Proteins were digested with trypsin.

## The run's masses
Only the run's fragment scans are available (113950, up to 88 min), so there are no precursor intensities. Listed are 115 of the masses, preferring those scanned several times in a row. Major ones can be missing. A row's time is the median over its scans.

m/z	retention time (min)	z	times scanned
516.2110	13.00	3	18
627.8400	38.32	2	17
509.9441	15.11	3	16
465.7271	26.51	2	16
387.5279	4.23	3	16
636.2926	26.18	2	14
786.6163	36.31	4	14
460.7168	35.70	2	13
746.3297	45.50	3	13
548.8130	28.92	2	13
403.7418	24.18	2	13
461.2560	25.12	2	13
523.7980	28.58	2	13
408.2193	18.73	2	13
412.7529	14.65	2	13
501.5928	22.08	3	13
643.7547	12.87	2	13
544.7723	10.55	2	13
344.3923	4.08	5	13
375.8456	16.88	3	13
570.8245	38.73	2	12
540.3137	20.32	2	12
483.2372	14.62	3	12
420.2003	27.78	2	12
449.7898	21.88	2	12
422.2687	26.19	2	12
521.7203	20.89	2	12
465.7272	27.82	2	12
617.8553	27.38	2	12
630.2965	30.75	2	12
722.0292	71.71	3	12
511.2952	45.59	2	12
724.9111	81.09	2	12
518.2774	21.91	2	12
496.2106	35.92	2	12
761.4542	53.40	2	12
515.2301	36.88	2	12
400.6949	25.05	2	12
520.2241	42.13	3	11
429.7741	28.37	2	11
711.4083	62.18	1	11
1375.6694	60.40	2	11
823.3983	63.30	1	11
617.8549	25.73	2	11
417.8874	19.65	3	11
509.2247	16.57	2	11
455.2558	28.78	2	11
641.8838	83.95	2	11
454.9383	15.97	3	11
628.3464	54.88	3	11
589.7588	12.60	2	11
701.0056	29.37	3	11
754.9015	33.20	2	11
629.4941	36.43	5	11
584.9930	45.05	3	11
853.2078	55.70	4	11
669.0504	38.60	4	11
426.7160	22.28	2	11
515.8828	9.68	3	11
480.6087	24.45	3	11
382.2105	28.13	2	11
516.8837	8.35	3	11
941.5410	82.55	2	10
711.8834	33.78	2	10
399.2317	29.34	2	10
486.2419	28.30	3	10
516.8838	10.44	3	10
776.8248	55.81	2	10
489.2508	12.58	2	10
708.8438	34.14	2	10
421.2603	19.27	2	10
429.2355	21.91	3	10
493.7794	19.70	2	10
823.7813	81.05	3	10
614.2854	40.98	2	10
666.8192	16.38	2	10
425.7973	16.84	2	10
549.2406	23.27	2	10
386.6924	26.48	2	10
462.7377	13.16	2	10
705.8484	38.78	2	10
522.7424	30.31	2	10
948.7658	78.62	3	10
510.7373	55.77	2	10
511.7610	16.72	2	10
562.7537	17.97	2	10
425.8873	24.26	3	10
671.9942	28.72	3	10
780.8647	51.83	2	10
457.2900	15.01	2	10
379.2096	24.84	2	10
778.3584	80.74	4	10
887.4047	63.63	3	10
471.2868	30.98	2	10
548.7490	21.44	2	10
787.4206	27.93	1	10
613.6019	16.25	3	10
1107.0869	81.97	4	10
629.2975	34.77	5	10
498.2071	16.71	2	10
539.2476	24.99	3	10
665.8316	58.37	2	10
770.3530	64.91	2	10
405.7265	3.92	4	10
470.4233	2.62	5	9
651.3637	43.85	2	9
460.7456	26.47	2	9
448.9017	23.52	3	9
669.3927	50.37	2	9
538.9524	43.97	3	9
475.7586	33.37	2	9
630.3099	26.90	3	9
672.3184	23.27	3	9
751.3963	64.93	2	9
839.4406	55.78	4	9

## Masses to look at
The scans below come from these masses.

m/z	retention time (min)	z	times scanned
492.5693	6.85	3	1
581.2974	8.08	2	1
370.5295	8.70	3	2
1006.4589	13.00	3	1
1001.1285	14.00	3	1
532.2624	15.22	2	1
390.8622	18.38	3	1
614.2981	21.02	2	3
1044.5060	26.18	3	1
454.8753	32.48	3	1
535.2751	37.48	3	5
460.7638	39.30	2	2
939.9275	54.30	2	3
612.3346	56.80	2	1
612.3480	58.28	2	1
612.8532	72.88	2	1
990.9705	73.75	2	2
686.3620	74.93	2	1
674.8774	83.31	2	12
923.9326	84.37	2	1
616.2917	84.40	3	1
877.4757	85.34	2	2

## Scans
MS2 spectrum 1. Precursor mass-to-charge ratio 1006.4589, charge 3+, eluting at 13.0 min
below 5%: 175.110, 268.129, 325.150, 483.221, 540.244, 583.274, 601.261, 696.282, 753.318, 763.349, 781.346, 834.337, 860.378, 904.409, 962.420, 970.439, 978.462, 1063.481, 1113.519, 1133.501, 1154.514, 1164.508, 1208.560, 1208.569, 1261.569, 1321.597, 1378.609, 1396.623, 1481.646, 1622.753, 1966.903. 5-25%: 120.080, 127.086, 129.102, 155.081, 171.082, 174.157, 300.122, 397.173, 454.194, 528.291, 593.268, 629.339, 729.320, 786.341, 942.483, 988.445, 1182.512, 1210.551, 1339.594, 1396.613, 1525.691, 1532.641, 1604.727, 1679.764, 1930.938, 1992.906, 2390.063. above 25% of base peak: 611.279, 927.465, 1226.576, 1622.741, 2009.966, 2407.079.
Fragment matches: 528.29 y6, 629.34 y7, 927.47 y10, 1113.52 y12, 1226.58 y13, 1525.69 y16, 763.35 y16^2, 1622.74 y17, 1679.76 y18, 904.41 y19^2, 2407.08 y25, 155.08 b2, 268.13 b3, 325.15 b4, 483.22 b6, 540.24 b7, 611.28 b8, 781.35 b10, 1063.48 b13, 1210.55 b14, 1208.57 y13-H2O, 1604.73 y17-H2O, 2390.06 y25-NH3, 593.27 b8-H2O, 988.45 b12-H2O, 1378.61 b16-NH3, 127.09 a2, 397.17 PP[Oxidation]GE internal, 120.08 imm F
Call: GPP[Oxidation]GASGAP[Oxidation]GPQGFQGPP[Oxidation]GEP[Oxidation]GEP[Oxidation]GQTGPAGAR
Probability: 0.75

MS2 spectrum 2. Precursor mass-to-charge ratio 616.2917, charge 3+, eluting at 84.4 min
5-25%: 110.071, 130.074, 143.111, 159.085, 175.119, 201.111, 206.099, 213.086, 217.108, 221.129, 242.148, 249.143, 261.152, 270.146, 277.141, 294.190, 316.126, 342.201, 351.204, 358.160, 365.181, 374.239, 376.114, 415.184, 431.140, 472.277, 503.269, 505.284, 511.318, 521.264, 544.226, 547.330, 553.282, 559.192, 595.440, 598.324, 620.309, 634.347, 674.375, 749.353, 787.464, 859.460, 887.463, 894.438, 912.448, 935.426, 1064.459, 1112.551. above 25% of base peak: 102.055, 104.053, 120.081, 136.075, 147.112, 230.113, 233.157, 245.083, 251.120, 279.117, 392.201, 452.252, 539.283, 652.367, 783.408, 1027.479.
Fragment matches: 147.11 y1, 351.20 y3, 452.25 y4, 539.28 y5, 270.15 y5^2, 652.37 y6, 783.41 y7, 912.45 y8, 1027.48 y9, 279.12 b2, 392.20 b3, 505.28 b4, 620.31 b5, 749.35 b6, 935.43 b8, 1064.46 b9, 894.44 y8-H2O, 251.12 a2, 342.20 ILD internal, 358.16 LDE internal, 431.14 DEAD internal, 102.06 imm E, 104.05 imm M, 120.08 imm F
Call: MFILDEADEMLSTGFK
Probability: 0.99

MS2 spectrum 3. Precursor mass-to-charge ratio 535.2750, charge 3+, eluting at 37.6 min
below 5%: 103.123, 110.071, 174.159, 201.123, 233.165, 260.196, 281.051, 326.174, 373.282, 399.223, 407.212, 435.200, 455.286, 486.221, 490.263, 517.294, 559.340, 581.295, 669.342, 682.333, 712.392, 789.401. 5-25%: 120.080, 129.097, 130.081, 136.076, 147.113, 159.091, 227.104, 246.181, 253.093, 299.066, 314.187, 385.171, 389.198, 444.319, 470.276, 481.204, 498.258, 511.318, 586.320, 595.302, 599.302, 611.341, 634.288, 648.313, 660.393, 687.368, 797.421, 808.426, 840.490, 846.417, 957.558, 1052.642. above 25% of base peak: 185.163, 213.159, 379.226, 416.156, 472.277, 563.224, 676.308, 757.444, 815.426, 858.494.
Fragment matches: 147.11 y1, 246.18 y2, 472.28 y4, 586.32 y5, 687.37 y6, 815.43 y8, 253.09 b2, 416.16 b3, 563.22 b4, 676.31 b5, 789.40 b6, 846.42 b7, 797.42 y8-H2O, 648.31 a5, 110.07 imm H, 120.08 imm F, 136.08 imm Y
Call: DHYFILGATNPEVK
Probability: 0.99
Likely co-fragmented peptide: LVTPTDALLK [z=2] - 213.16 b2, 260.20 y2, 373.28 y3, 444.32 y4, 660.39 y6, 757.44 y7, 858.49 y8, 957.56 y9

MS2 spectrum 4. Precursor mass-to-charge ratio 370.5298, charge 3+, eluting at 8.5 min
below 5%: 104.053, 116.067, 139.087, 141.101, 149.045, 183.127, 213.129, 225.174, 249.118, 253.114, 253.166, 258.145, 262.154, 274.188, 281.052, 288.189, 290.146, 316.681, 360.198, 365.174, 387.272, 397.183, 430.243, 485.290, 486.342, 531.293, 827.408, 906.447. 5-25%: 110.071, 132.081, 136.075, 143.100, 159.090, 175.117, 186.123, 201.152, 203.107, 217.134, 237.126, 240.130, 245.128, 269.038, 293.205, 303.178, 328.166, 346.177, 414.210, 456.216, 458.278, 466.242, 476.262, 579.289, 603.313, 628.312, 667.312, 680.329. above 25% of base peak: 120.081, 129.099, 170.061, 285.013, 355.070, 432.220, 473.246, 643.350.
Fragment matches: 175.12 y1, 303.18 y2, 432.22 y3, 579.29 y4, 290.15 y4^2, 680.33 y5, 827.41 y6, 414.21 y6^2, 186.12 b2, 430.24 b4, 531.29 b5, 906.45 y7-H2O, 328.17 PFT-H2O internal, 346.18 PFT internal, 120.08 imm F
Call: GKPFTFEQR
Probability: 0.99

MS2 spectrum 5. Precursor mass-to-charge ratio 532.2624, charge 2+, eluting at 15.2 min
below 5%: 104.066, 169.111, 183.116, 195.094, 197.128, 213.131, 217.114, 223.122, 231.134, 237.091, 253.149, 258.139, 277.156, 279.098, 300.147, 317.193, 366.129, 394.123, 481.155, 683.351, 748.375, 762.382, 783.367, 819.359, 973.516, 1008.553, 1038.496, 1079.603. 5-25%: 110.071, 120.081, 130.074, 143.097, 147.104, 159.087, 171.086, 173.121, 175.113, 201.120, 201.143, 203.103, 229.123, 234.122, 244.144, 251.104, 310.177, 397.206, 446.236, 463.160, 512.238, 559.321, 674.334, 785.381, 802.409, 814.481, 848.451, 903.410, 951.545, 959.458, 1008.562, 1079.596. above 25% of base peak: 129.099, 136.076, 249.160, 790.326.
Fragment matches: 317.19 y3, 446.24 y4, 559.32 y5, 802.41 y7, 785.38 y7-NH3, 234.12 a2, 120.08 imm F
Call: NFQDLEAAR
Probability: 0.90

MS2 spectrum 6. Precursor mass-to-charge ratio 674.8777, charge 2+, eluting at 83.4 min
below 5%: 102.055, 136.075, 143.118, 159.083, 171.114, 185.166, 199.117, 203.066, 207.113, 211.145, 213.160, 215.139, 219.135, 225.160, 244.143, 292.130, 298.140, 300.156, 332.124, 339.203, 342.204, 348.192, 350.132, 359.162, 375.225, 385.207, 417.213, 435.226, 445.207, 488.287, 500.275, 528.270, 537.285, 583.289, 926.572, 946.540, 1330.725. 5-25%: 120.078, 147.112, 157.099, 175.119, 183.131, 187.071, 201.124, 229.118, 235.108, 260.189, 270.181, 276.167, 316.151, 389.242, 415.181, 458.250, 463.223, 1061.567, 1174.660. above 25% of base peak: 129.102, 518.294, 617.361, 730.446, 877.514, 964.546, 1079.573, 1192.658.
Fragment matches: 175.12 y1, 276.17 y2, 518.29 y4, 617.36 y5, 730.45 y6, 877.51 y7, 964.55 y8, 1079.57 y9, 1192.66 y10, 157.10 b2, 270.18 b3, 385.21 b4, 946.54 y8-H2O, 1061.57 y9-H2O, 129.10 a2, 185.17 VL-CO internal, 201.12 LD-CO internal, 203.07 DS internal, 207.11 SF-CO internal, 213.16 VL internal, 215.14 IT internal, 229.12 LD internal, 235.11 SF internal, 298.14 LDS-H2O internal, 316.15 LDS internal, 332.12 DSF-H2O internal, 342.20 LVE internal, 348.19 SFL internal, 350.13 DSF internal, 102.06 imm E, 120.08 imm F
Call: GVLDSFLVEITR
Probability: 0.99

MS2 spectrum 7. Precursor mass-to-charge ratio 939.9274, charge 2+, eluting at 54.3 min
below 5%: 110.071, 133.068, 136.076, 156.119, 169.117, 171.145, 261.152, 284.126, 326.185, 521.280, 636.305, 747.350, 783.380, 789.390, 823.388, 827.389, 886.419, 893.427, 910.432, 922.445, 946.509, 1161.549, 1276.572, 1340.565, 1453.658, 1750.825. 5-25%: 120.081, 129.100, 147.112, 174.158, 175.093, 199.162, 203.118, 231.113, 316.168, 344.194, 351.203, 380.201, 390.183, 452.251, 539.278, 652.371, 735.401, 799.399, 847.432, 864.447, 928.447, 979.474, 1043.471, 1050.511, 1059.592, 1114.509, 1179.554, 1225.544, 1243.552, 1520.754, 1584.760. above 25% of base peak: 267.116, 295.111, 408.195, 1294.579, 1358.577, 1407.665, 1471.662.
Against scan 2, the neutral mass is about 31.99 Da heavier. Shared peaks include scan 2's y1, y3, y4, y5 and y6.
Fragment matches: 147.11 y1, 351.20 y3, 452.25 y4, 539.28 y5, 652.37 y6, 799.40 y7, 928.45 y8, 1043.47 y9, 1114.51 y10, 1243.55 y11, 1358.58 y12, 1471.66 y13, 1584.76 y14, 295.11 b2, 408.20 b3, 521.28 b4, 636.31 b5, 1340.57 b11, 735.40 y7-CH4SO, 864.45 y8-CH4SO, 910.43 y8-H2O, 979.47 y9-CH4SO, 1050.51 y10-CH4SO, 1179.55 y11-CH4SO, 1225.54 y11-H2O, 1294.58 y12-CH4SO, 1407.67 y13-CH4SO, 1453.66 y13-H2O, 1520.75 y14-CH4SO, 231.11 b2-CH4SO, 344.19 b3-CH4SO, 390.18 b3-H2O, 1276.57 b11-CH4SO, 267.12 a2, 380.20 a3, 120.08 imm F
Call: M[Oxidation]FILDEADEM[Oxidation]LSTGFK
Probability: 0.99

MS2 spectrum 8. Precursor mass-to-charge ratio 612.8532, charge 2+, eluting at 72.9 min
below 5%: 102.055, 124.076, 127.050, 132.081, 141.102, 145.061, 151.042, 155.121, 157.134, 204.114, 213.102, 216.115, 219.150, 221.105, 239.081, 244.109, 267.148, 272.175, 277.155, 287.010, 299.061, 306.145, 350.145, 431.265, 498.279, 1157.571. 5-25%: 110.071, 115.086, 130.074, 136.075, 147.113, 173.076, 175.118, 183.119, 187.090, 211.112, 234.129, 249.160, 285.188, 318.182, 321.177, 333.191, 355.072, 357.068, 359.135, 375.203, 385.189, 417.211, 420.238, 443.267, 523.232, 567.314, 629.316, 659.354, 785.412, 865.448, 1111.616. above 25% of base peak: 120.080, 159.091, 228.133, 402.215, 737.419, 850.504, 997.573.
Fragment matches: 147.11 y1, 321.18 y3, 567.31 y5, 737.42 y7, 850.50 y8, 997.57 y9, 1111.62 y10, 228.13 b2, 375.20 b3, 318.18 FLG internal, 431.27 FLGL internal, 120.08 imm F
Call: INFLGLFVSSK
Probability: 0.99

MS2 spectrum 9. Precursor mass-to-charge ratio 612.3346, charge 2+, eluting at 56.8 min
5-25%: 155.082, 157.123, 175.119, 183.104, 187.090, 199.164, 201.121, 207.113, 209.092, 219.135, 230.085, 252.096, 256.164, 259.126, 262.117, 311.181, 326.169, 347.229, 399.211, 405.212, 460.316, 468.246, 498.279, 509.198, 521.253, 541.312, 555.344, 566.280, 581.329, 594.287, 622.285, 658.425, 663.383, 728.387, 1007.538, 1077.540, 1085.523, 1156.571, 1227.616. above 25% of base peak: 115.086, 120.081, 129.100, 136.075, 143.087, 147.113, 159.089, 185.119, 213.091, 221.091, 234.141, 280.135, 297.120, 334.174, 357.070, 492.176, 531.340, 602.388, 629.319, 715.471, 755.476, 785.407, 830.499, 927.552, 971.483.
Fragment matches: 147.11 y1, 347.23 y3, 460.32 y4, 602.39 y6, 715.47 y7, 830.50 y8, 927.55 y9, 297.12 b3, 509.20 b5, 622.29 b6, 492.18 b5-NH3, 155.08 a2, 594.29 a6, 256.16 LAA internal, 326.17 PDL internal, 468.25 PDLAA internal, 581.33 PDLAAL internal
Call: [Gln->pyro-Glu]-QANPDLAALISK
Probability: 0.99
Likely co-fragmented peptide: AANDSFAANWGVMVSHR [z=3] - 175.12 y1, 399.21 y3, 498.28 y4, 629.32 y5, 728.39 y6, 785.41 y7, 971.48 y8, 1156.57 y10

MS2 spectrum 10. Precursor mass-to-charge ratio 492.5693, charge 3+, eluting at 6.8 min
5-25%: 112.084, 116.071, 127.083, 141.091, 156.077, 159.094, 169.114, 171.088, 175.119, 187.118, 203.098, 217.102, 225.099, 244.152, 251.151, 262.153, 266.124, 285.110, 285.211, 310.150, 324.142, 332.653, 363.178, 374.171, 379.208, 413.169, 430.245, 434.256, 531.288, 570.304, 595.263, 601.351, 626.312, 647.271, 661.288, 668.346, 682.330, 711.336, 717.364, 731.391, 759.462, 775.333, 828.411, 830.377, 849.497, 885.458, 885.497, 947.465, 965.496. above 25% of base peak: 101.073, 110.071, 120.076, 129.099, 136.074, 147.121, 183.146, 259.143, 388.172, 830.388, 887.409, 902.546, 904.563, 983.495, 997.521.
Fragment matches: nothing assigned
Call: none found

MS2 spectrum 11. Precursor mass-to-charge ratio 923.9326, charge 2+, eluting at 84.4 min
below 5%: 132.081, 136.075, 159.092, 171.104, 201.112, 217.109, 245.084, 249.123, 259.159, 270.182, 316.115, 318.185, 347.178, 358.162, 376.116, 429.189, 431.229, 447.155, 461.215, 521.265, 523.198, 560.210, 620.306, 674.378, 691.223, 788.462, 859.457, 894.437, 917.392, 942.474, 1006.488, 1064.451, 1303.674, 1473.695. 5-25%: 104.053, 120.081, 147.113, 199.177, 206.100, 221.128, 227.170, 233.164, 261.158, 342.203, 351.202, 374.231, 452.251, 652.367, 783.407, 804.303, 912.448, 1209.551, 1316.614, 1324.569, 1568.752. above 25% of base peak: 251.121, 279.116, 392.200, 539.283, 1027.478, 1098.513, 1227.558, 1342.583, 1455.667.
The same neutral mass as scan 2, in a different charge state and at about the same time. Shared peaks include that scan's y1, y3, y4, y5, y6, y7, y8 and y9.
Fragment matches: 147.11 y1, 351.20 y3, 452.25 y4, 539.28 y5, 652.37 y6, 783.41 y7, 912.45 y8, 1027.48 y9, 1098.51 y10, 1227.56 y11, 1342.58 y12, 1455.67 y13, 1568.75 y14, 279.12 b2, 392.20 b3, 620.31 b5, 1064.45 b9, 894.44 y8-H2O, 1209.55 y11-H2O, 1324.57 y12-H2O, 251.12 a2, 233.16 FI-CO internal, 261.16 FI internal, 316.12 DEA internal, 342.20 ILD internal, 358.16 LDE internal, 376.12 DEM internal, 447.16 ADEM internal, 104.05 imm M, 120.08 imm F
Call: MFILDEADEMLSTGFK
Probability: 0.99

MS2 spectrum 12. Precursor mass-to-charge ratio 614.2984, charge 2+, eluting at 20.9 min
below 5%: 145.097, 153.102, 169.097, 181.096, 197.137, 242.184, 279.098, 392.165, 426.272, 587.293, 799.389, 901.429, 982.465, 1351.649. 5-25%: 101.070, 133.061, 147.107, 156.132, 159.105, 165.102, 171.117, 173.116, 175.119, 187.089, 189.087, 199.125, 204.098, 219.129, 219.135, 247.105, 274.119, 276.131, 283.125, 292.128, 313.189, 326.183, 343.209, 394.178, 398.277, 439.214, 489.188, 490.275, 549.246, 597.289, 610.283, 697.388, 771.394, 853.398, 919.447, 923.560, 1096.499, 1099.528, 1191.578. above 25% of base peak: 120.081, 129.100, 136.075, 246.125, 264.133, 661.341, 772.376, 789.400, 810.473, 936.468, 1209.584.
Fragment matches: 175.12 y1, 343.21 y3, 490.28 y4, 661.34 y6, 789.40 y7, 936.47 y8, 1099.53 y9, 292.13 b2, 326.18 y3-NH3, 587.29 y5-NH3, 772.38 y7-NH3, 919.45 y8-NH3, 274.12 b2-H2O, 549.25 b4-H2O, 101.07 a1, 264.13 a2, 169.10 PA internal, 120.08 imm F, 136.08 imm Y
Call: QYFQGNFPAR
Probability: 0.99

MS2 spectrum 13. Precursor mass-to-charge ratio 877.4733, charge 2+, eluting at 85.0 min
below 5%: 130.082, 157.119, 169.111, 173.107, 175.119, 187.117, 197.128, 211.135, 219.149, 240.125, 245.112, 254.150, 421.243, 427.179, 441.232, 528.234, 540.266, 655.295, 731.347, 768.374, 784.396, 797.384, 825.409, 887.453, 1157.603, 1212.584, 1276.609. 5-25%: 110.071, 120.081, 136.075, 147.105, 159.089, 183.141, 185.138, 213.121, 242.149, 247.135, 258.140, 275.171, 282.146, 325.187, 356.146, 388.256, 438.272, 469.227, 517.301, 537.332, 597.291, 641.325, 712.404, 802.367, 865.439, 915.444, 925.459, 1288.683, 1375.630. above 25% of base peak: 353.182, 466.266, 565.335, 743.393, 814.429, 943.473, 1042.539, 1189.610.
Fragment matches: 275.17 y2, 388.26 y3, 517.30 y4, 743.39 y6, 814.43 y7, 943.47 y8, 1042.54 y9, 1189.61 y10, 1288.68 y11, 282.15 b3, 353.18 b4, 466.27 b5, 565.34 b6, 712.40 b7, 925.46 y8-H2O, 254.15 a3, 325.19 a4, 438.27 a5, 242.15 IQ internal, 356.15 PEE internal, 427.18 EAPE internal, 469.23 PEEI internal, 597.29 PEEIQ internal, 120.08 imm F
Call: [Gln->pyro-Glu]-QGLALVFVEAPEEIQK
Probability: 0.99

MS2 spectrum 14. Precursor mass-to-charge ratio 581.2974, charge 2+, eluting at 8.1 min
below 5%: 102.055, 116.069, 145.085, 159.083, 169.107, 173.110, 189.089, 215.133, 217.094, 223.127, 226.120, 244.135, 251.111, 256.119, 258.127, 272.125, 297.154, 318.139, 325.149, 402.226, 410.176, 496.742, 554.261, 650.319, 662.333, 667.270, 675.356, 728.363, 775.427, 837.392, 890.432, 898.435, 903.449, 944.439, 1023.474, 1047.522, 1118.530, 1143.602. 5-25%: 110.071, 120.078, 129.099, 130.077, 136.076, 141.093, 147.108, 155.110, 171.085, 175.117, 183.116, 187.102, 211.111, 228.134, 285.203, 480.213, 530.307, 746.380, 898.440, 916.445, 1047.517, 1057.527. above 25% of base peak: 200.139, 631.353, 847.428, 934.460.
Fragment matches: 175.12 y1, 530.31 y5, 631.35 y6, 746.38 y7, 847.43 y8, 934.46 y9, 228.13 b2, 728.36 y7-H2O, 916.45 y9-H2O, 211.11 b2-NH3, 297.15 b3-H2O, 200.14 a2, 189.09 ST internal
Call: NLSTDTGANLR
Probability: 0.99

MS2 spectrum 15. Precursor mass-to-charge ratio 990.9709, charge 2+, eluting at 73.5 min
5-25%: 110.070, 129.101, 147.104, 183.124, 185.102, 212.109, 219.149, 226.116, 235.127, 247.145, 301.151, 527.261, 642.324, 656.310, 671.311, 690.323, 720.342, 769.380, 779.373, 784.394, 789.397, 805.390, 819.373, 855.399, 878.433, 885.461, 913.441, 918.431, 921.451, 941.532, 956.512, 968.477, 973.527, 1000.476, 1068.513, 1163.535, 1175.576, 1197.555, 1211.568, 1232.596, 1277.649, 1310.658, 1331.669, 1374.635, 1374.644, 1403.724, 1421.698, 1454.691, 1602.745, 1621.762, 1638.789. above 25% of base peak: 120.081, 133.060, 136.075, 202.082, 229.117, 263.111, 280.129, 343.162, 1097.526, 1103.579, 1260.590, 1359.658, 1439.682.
Fragment matches: 133.06 y1, 280.13 y2, 921.45 y7, 1068.51 y8, 1454.69 y12, 1638.79 y14, 229.12 b2, 343.16 b3, 671.31 b7, 784.39 b8, 913.44 b9, 1197.56 b11, 1310.66 b12, 1439.68 b13, 720.34 b13^2, 1602.75 b14, 690.32 y11-H2O^2, 1621.76 y14-NH3, 1421.70 b13-H2O, 527.26 LEFH internal, 110.07 imm H, 120.08 imm F, 136.08 imm Y
Call: LDNPSGSLEFHLEYVFN
Probability: 0.99

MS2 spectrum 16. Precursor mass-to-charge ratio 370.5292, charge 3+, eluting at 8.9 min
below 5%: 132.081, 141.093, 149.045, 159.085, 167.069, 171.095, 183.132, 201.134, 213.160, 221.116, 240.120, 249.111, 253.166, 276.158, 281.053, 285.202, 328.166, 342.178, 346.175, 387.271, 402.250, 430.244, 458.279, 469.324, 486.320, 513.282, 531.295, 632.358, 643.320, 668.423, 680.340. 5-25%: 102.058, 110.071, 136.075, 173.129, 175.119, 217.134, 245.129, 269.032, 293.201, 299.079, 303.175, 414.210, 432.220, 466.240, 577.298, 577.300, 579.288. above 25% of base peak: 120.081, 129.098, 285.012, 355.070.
The same precursor as scan 4 and at about the same time. The peaks in common include that scan's b4, b5, y1, y2, y3, y4, y5 and y6^2.
Fragment matches: 175.12 y1, 303.18 y2, 432.22 y3, 579.29 y4, 680.34 y5, 414.21 y6^2, 430.24 b4, 531.30 b5, 513.28 b5-H2O, 402.25 a4, 328.17 PFT-H2O internal, 346.18 PFT internal, 120.08 imm F
Call: GKPFTFEQR
Probability: 0.99

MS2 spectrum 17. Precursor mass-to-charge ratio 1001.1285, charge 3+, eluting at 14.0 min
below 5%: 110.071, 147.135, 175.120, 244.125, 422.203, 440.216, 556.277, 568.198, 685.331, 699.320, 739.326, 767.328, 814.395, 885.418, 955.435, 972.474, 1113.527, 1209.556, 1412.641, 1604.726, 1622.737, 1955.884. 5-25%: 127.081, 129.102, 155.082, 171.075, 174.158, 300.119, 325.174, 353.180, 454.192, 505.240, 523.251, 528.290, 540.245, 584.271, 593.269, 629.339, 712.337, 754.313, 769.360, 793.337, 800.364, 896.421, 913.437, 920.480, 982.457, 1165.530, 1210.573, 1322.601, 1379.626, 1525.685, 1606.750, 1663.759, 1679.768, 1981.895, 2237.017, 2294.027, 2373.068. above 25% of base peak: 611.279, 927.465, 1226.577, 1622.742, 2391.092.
Fragment matches: 175.12 y1, 528.29 y6, 629.34 y7, 927.47 y10, 1113.53 y12, 1226.58 y13, 1412.64 y15, 1525.69 y16, 1622.74 y17, 1679.77 y18, 2237.02 y23, 2294.03 y24, 2391.09 y25, 155.08 b2, 540.25 b7, 611.28 b8, 1322.60 b15, 1379.63 b16, 2373.07 b26, 1209.56 y13-NH3, 1604.73 y17-H2O, 593.27 b8-H2O, 171.08 P[Oxidation]G internal, 300.12 P[Oxidation]GE internal
Call: GPP[Oxidation]GASGAPGPQGFQGPP[Oxidation]GEP[Oxidation]GEP[Oxidation]GQTGPAGAR
Probability: 0.35

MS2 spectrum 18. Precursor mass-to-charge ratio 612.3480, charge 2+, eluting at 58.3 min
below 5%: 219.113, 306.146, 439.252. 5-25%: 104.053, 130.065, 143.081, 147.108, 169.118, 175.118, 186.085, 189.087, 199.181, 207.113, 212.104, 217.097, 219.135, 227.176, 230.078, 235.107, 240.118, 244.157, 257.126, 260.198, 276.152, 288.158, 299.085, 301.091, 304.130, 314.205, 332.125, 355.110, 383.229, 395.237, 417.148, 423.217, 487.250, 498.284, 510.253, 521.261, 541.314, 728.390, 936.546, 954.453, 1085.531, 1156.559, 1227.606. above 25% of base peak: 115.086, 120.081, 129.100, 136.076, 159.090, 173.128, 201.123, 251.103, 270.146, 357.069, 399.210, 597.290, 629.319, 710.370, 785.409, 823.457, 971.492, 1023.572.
Fragment matches: 276.15 y2, 423.22 y3, 510.25 y4, 597.29 y5, 710.37 y6, 823.46 y7, 936.55 y8, 1023.57 y9, 201.12 b2, 288.16 b3, 270.15 b3-H2O, 383.23 b4-H2O, 173.13 a2, 314.21 LSL internal, 120.08 imm F
Call: SLSLLISSFEK
Probability: 0.99
Likely co-fragmented peptide: AANDSFAANWGVMVSHR [z=3] - 143.08 b2, 175.12 y1, 257.13 b3, 399.21 y3, 629.32 y5, 728.39 y6, 785.41 y7, 971.49 y8, 1085.53 y9, 1156.56 y10, 1227.61 y11

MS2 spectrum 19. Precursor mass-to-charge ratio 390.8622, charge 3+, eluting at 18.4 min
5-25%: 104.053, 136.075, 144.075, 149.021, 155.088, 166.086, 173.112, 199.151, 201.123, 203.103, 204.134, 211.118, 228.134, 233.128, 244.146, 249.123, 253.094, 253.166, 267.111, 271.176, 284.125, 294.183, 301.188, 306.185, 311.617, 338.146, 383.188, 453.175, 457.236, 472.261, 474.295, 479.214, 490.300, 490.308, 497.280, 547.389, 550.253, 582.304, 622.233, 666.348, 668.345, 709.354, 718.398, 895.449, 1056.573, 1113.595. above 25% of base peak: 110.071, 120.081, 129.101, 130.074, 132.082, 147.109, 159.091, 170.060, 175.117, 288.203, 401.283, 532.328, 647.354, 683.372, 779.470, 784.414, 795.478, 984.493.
Fragment matches: 175.12 y1, 288.20 y2, 401.28 y3, 532.33 y4, 647.35 y5, 784.41 y6, 457.24 y7^2, 984.49 y8, 271.18 y2-NH3, 895.45 y7-H2O, 338.15 AEH internal, 453.18 AEHD internal, 104.05 imm M, 110.07 imm H, 159.09 imm W
Call: WAEHDMIIR
Probability: 0.80
Competing matches: WAEHDMILR - 0.15

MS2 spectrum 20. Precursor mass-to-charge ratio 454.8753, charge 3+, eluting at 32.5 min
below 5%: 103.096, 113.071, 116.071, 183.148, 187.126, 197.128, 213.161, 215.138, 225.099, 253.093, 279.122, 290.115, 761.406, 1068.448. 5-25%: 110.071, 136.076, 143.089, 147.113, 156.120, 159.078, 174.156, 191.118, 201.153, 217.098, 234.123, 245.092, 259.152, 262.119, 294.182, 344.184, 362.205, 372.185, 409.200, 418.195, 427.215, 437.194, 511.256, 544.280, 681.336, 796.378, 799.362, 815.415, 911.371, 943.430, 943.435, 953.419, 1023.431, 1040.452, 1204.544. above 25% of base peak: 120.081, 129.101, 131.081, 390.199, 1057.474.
Fragment matches: 147.11 y1, 294.18 y2, 544.28 y4, 681.34 y5, 943.43 y7, 1057.47 y8, 1204.54 y9, 159.08 b2, 129.10 y1-H2O, 1040.45 y8-NH3, 131.08 a2, 225.10 HS internal, 234.12 FN-CO internal, 253.09 DH internal, 262.12 FN internal, 110.07 imm H, 120.08 imm F, 136.08 imm Y
Call: SAFNFDHSYFK
Probability: 0.99

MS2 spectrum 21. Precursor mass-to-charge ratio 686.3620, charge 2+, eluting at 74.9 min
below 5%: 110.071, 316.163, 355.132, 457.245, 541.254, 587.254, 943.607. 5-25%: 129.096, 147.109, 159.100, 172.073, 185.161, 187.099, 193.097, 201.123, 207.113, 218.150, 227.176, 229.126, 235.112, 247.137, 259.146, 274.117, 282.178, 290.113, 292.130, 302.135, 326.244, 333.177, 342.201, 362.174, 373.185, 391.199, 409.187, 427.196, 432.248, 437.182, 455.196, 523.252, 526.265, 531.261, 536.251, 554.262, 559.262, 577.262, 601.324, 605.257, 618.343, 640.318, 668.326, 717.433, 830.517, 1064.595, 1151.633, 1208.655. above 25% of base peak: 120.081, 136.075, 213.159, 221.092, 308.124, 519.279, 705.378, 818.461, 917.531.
Fragment matches: nothing assigned
Call: unassigned

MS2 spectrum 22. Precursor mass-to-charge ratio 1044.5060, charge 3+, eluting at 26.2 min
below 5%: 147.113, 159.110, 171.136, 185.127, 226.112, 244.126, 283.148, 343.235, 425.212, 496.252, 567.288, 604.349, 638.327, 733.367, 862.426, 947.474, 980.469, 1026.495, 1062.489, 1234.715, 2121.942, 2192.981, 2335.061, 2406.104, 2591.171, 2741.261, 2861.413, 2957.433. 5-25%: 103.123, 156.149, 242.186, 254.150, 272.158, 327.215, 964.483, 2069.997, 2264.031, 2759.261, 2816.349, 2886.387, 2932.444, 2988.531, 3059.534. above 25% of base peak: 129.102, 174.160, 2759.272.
Fragment matches: 147.11 y1, 733.37 y6, 862.43 y7, 1062.49 y9, 2121.94 y22, 2192.98 y23, 2264.03 y24, 2335.06 y25, 2406.10 y26, 2591.17 y29, 2759.26 y31, 185.13 b2, 272.16 b3, 129.10 y1-H2O, 2741.26 y31-H2O, 254.15 b3-H2O
Call: LASVPAGGAAAAAGSSGAAAASEEAAAEEKEEEAK selected as M+2
Probability: 0.90

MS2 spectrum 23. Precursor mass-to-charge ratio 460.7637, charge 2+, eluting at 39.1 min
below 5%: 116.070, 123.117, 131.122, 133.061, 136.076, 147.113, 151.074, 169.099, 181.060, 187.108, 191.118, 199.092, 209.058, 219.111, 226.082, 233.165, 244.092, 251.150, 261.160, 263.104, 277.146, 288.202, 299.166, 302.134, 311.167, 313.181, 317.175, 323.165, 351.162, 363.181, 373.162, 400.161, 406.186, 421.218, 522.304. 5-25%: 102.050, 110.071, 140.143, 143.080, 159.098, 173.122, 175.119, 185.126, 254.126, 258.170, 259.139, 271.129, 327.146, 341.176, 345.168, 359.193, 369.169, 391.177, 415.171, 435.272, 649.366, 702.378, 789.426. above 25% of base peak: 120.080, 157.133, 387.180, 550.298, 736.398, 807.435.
Fragment matches: 175.12 y1, 288.20 y2, 435.27 y3, 550.30 y4, 649.37 y5, 736.40 y6, 807.44 y7, 185.13 b2, 789.43 y7-H2O, 157.13 a2, 169.10 SV-H2O internal, 187.11 SV internal, 233.17 FL-CO internal, 261.16 FL internal, 263.10 DF internal, 302.13 SVD internal, 120.08 imm F
Call: LASVDFLR
Probability: 0.99

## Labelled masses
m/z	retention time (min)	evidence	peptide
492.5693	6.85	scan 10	not assigned
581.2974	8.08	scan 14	NLSTDTGANLR
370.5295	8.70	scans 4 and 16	GKPFTFEQR
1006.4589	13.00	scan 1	GPP[Oxidation]GASGAP[Oxidation]GPQGFQGPP[Oxidation]GEP[Oxidation]GEP[Oxidation]GQTGPAGAR (uncertain)
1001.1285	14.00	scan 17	GPP[Oxidation]GASGAPGPQGFQGPP[Oxidation]GEP[Oxidation]GEP[Oxidation]GQTGPAGAR (only a guess)
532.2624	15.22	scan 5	NFQDLEAAR
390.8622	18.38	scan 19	WAEHDMIIR (I or L uncertain)
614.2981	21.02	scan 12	QYFQGNFPAR
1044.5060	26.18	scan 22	LASVPAGGAAAAAGSSGAAAASEEAAAEEKEEEAK selected as M+2
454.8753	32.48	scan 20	SAFNFDHSYFK
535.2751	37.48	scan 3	DHYFILGATNPEVK
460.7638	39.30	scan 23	LASVDFLR
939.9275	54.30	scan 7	M[Oxidation]FILDEADEM[Oxidation]LSTGFK
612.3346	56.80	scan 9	[Gln->pyro-Glu]-QANPDLAALISK
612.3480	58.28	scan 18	SLSLLISSFEK
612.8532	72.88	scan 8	INFLGLFVSSK
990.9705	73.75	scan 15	LDNPSGSLEFHLEYVFN
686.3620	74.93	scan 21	not assigned
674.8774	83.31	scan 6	GVLDSFLVEITR
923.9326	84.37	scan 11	MFILDEADEMLSTGFK
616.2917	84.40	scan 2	MFILDEADEMLSTGFK
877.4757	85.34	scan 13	[Gln->pyro-Glu]-QGLALVFVEAPEEIQK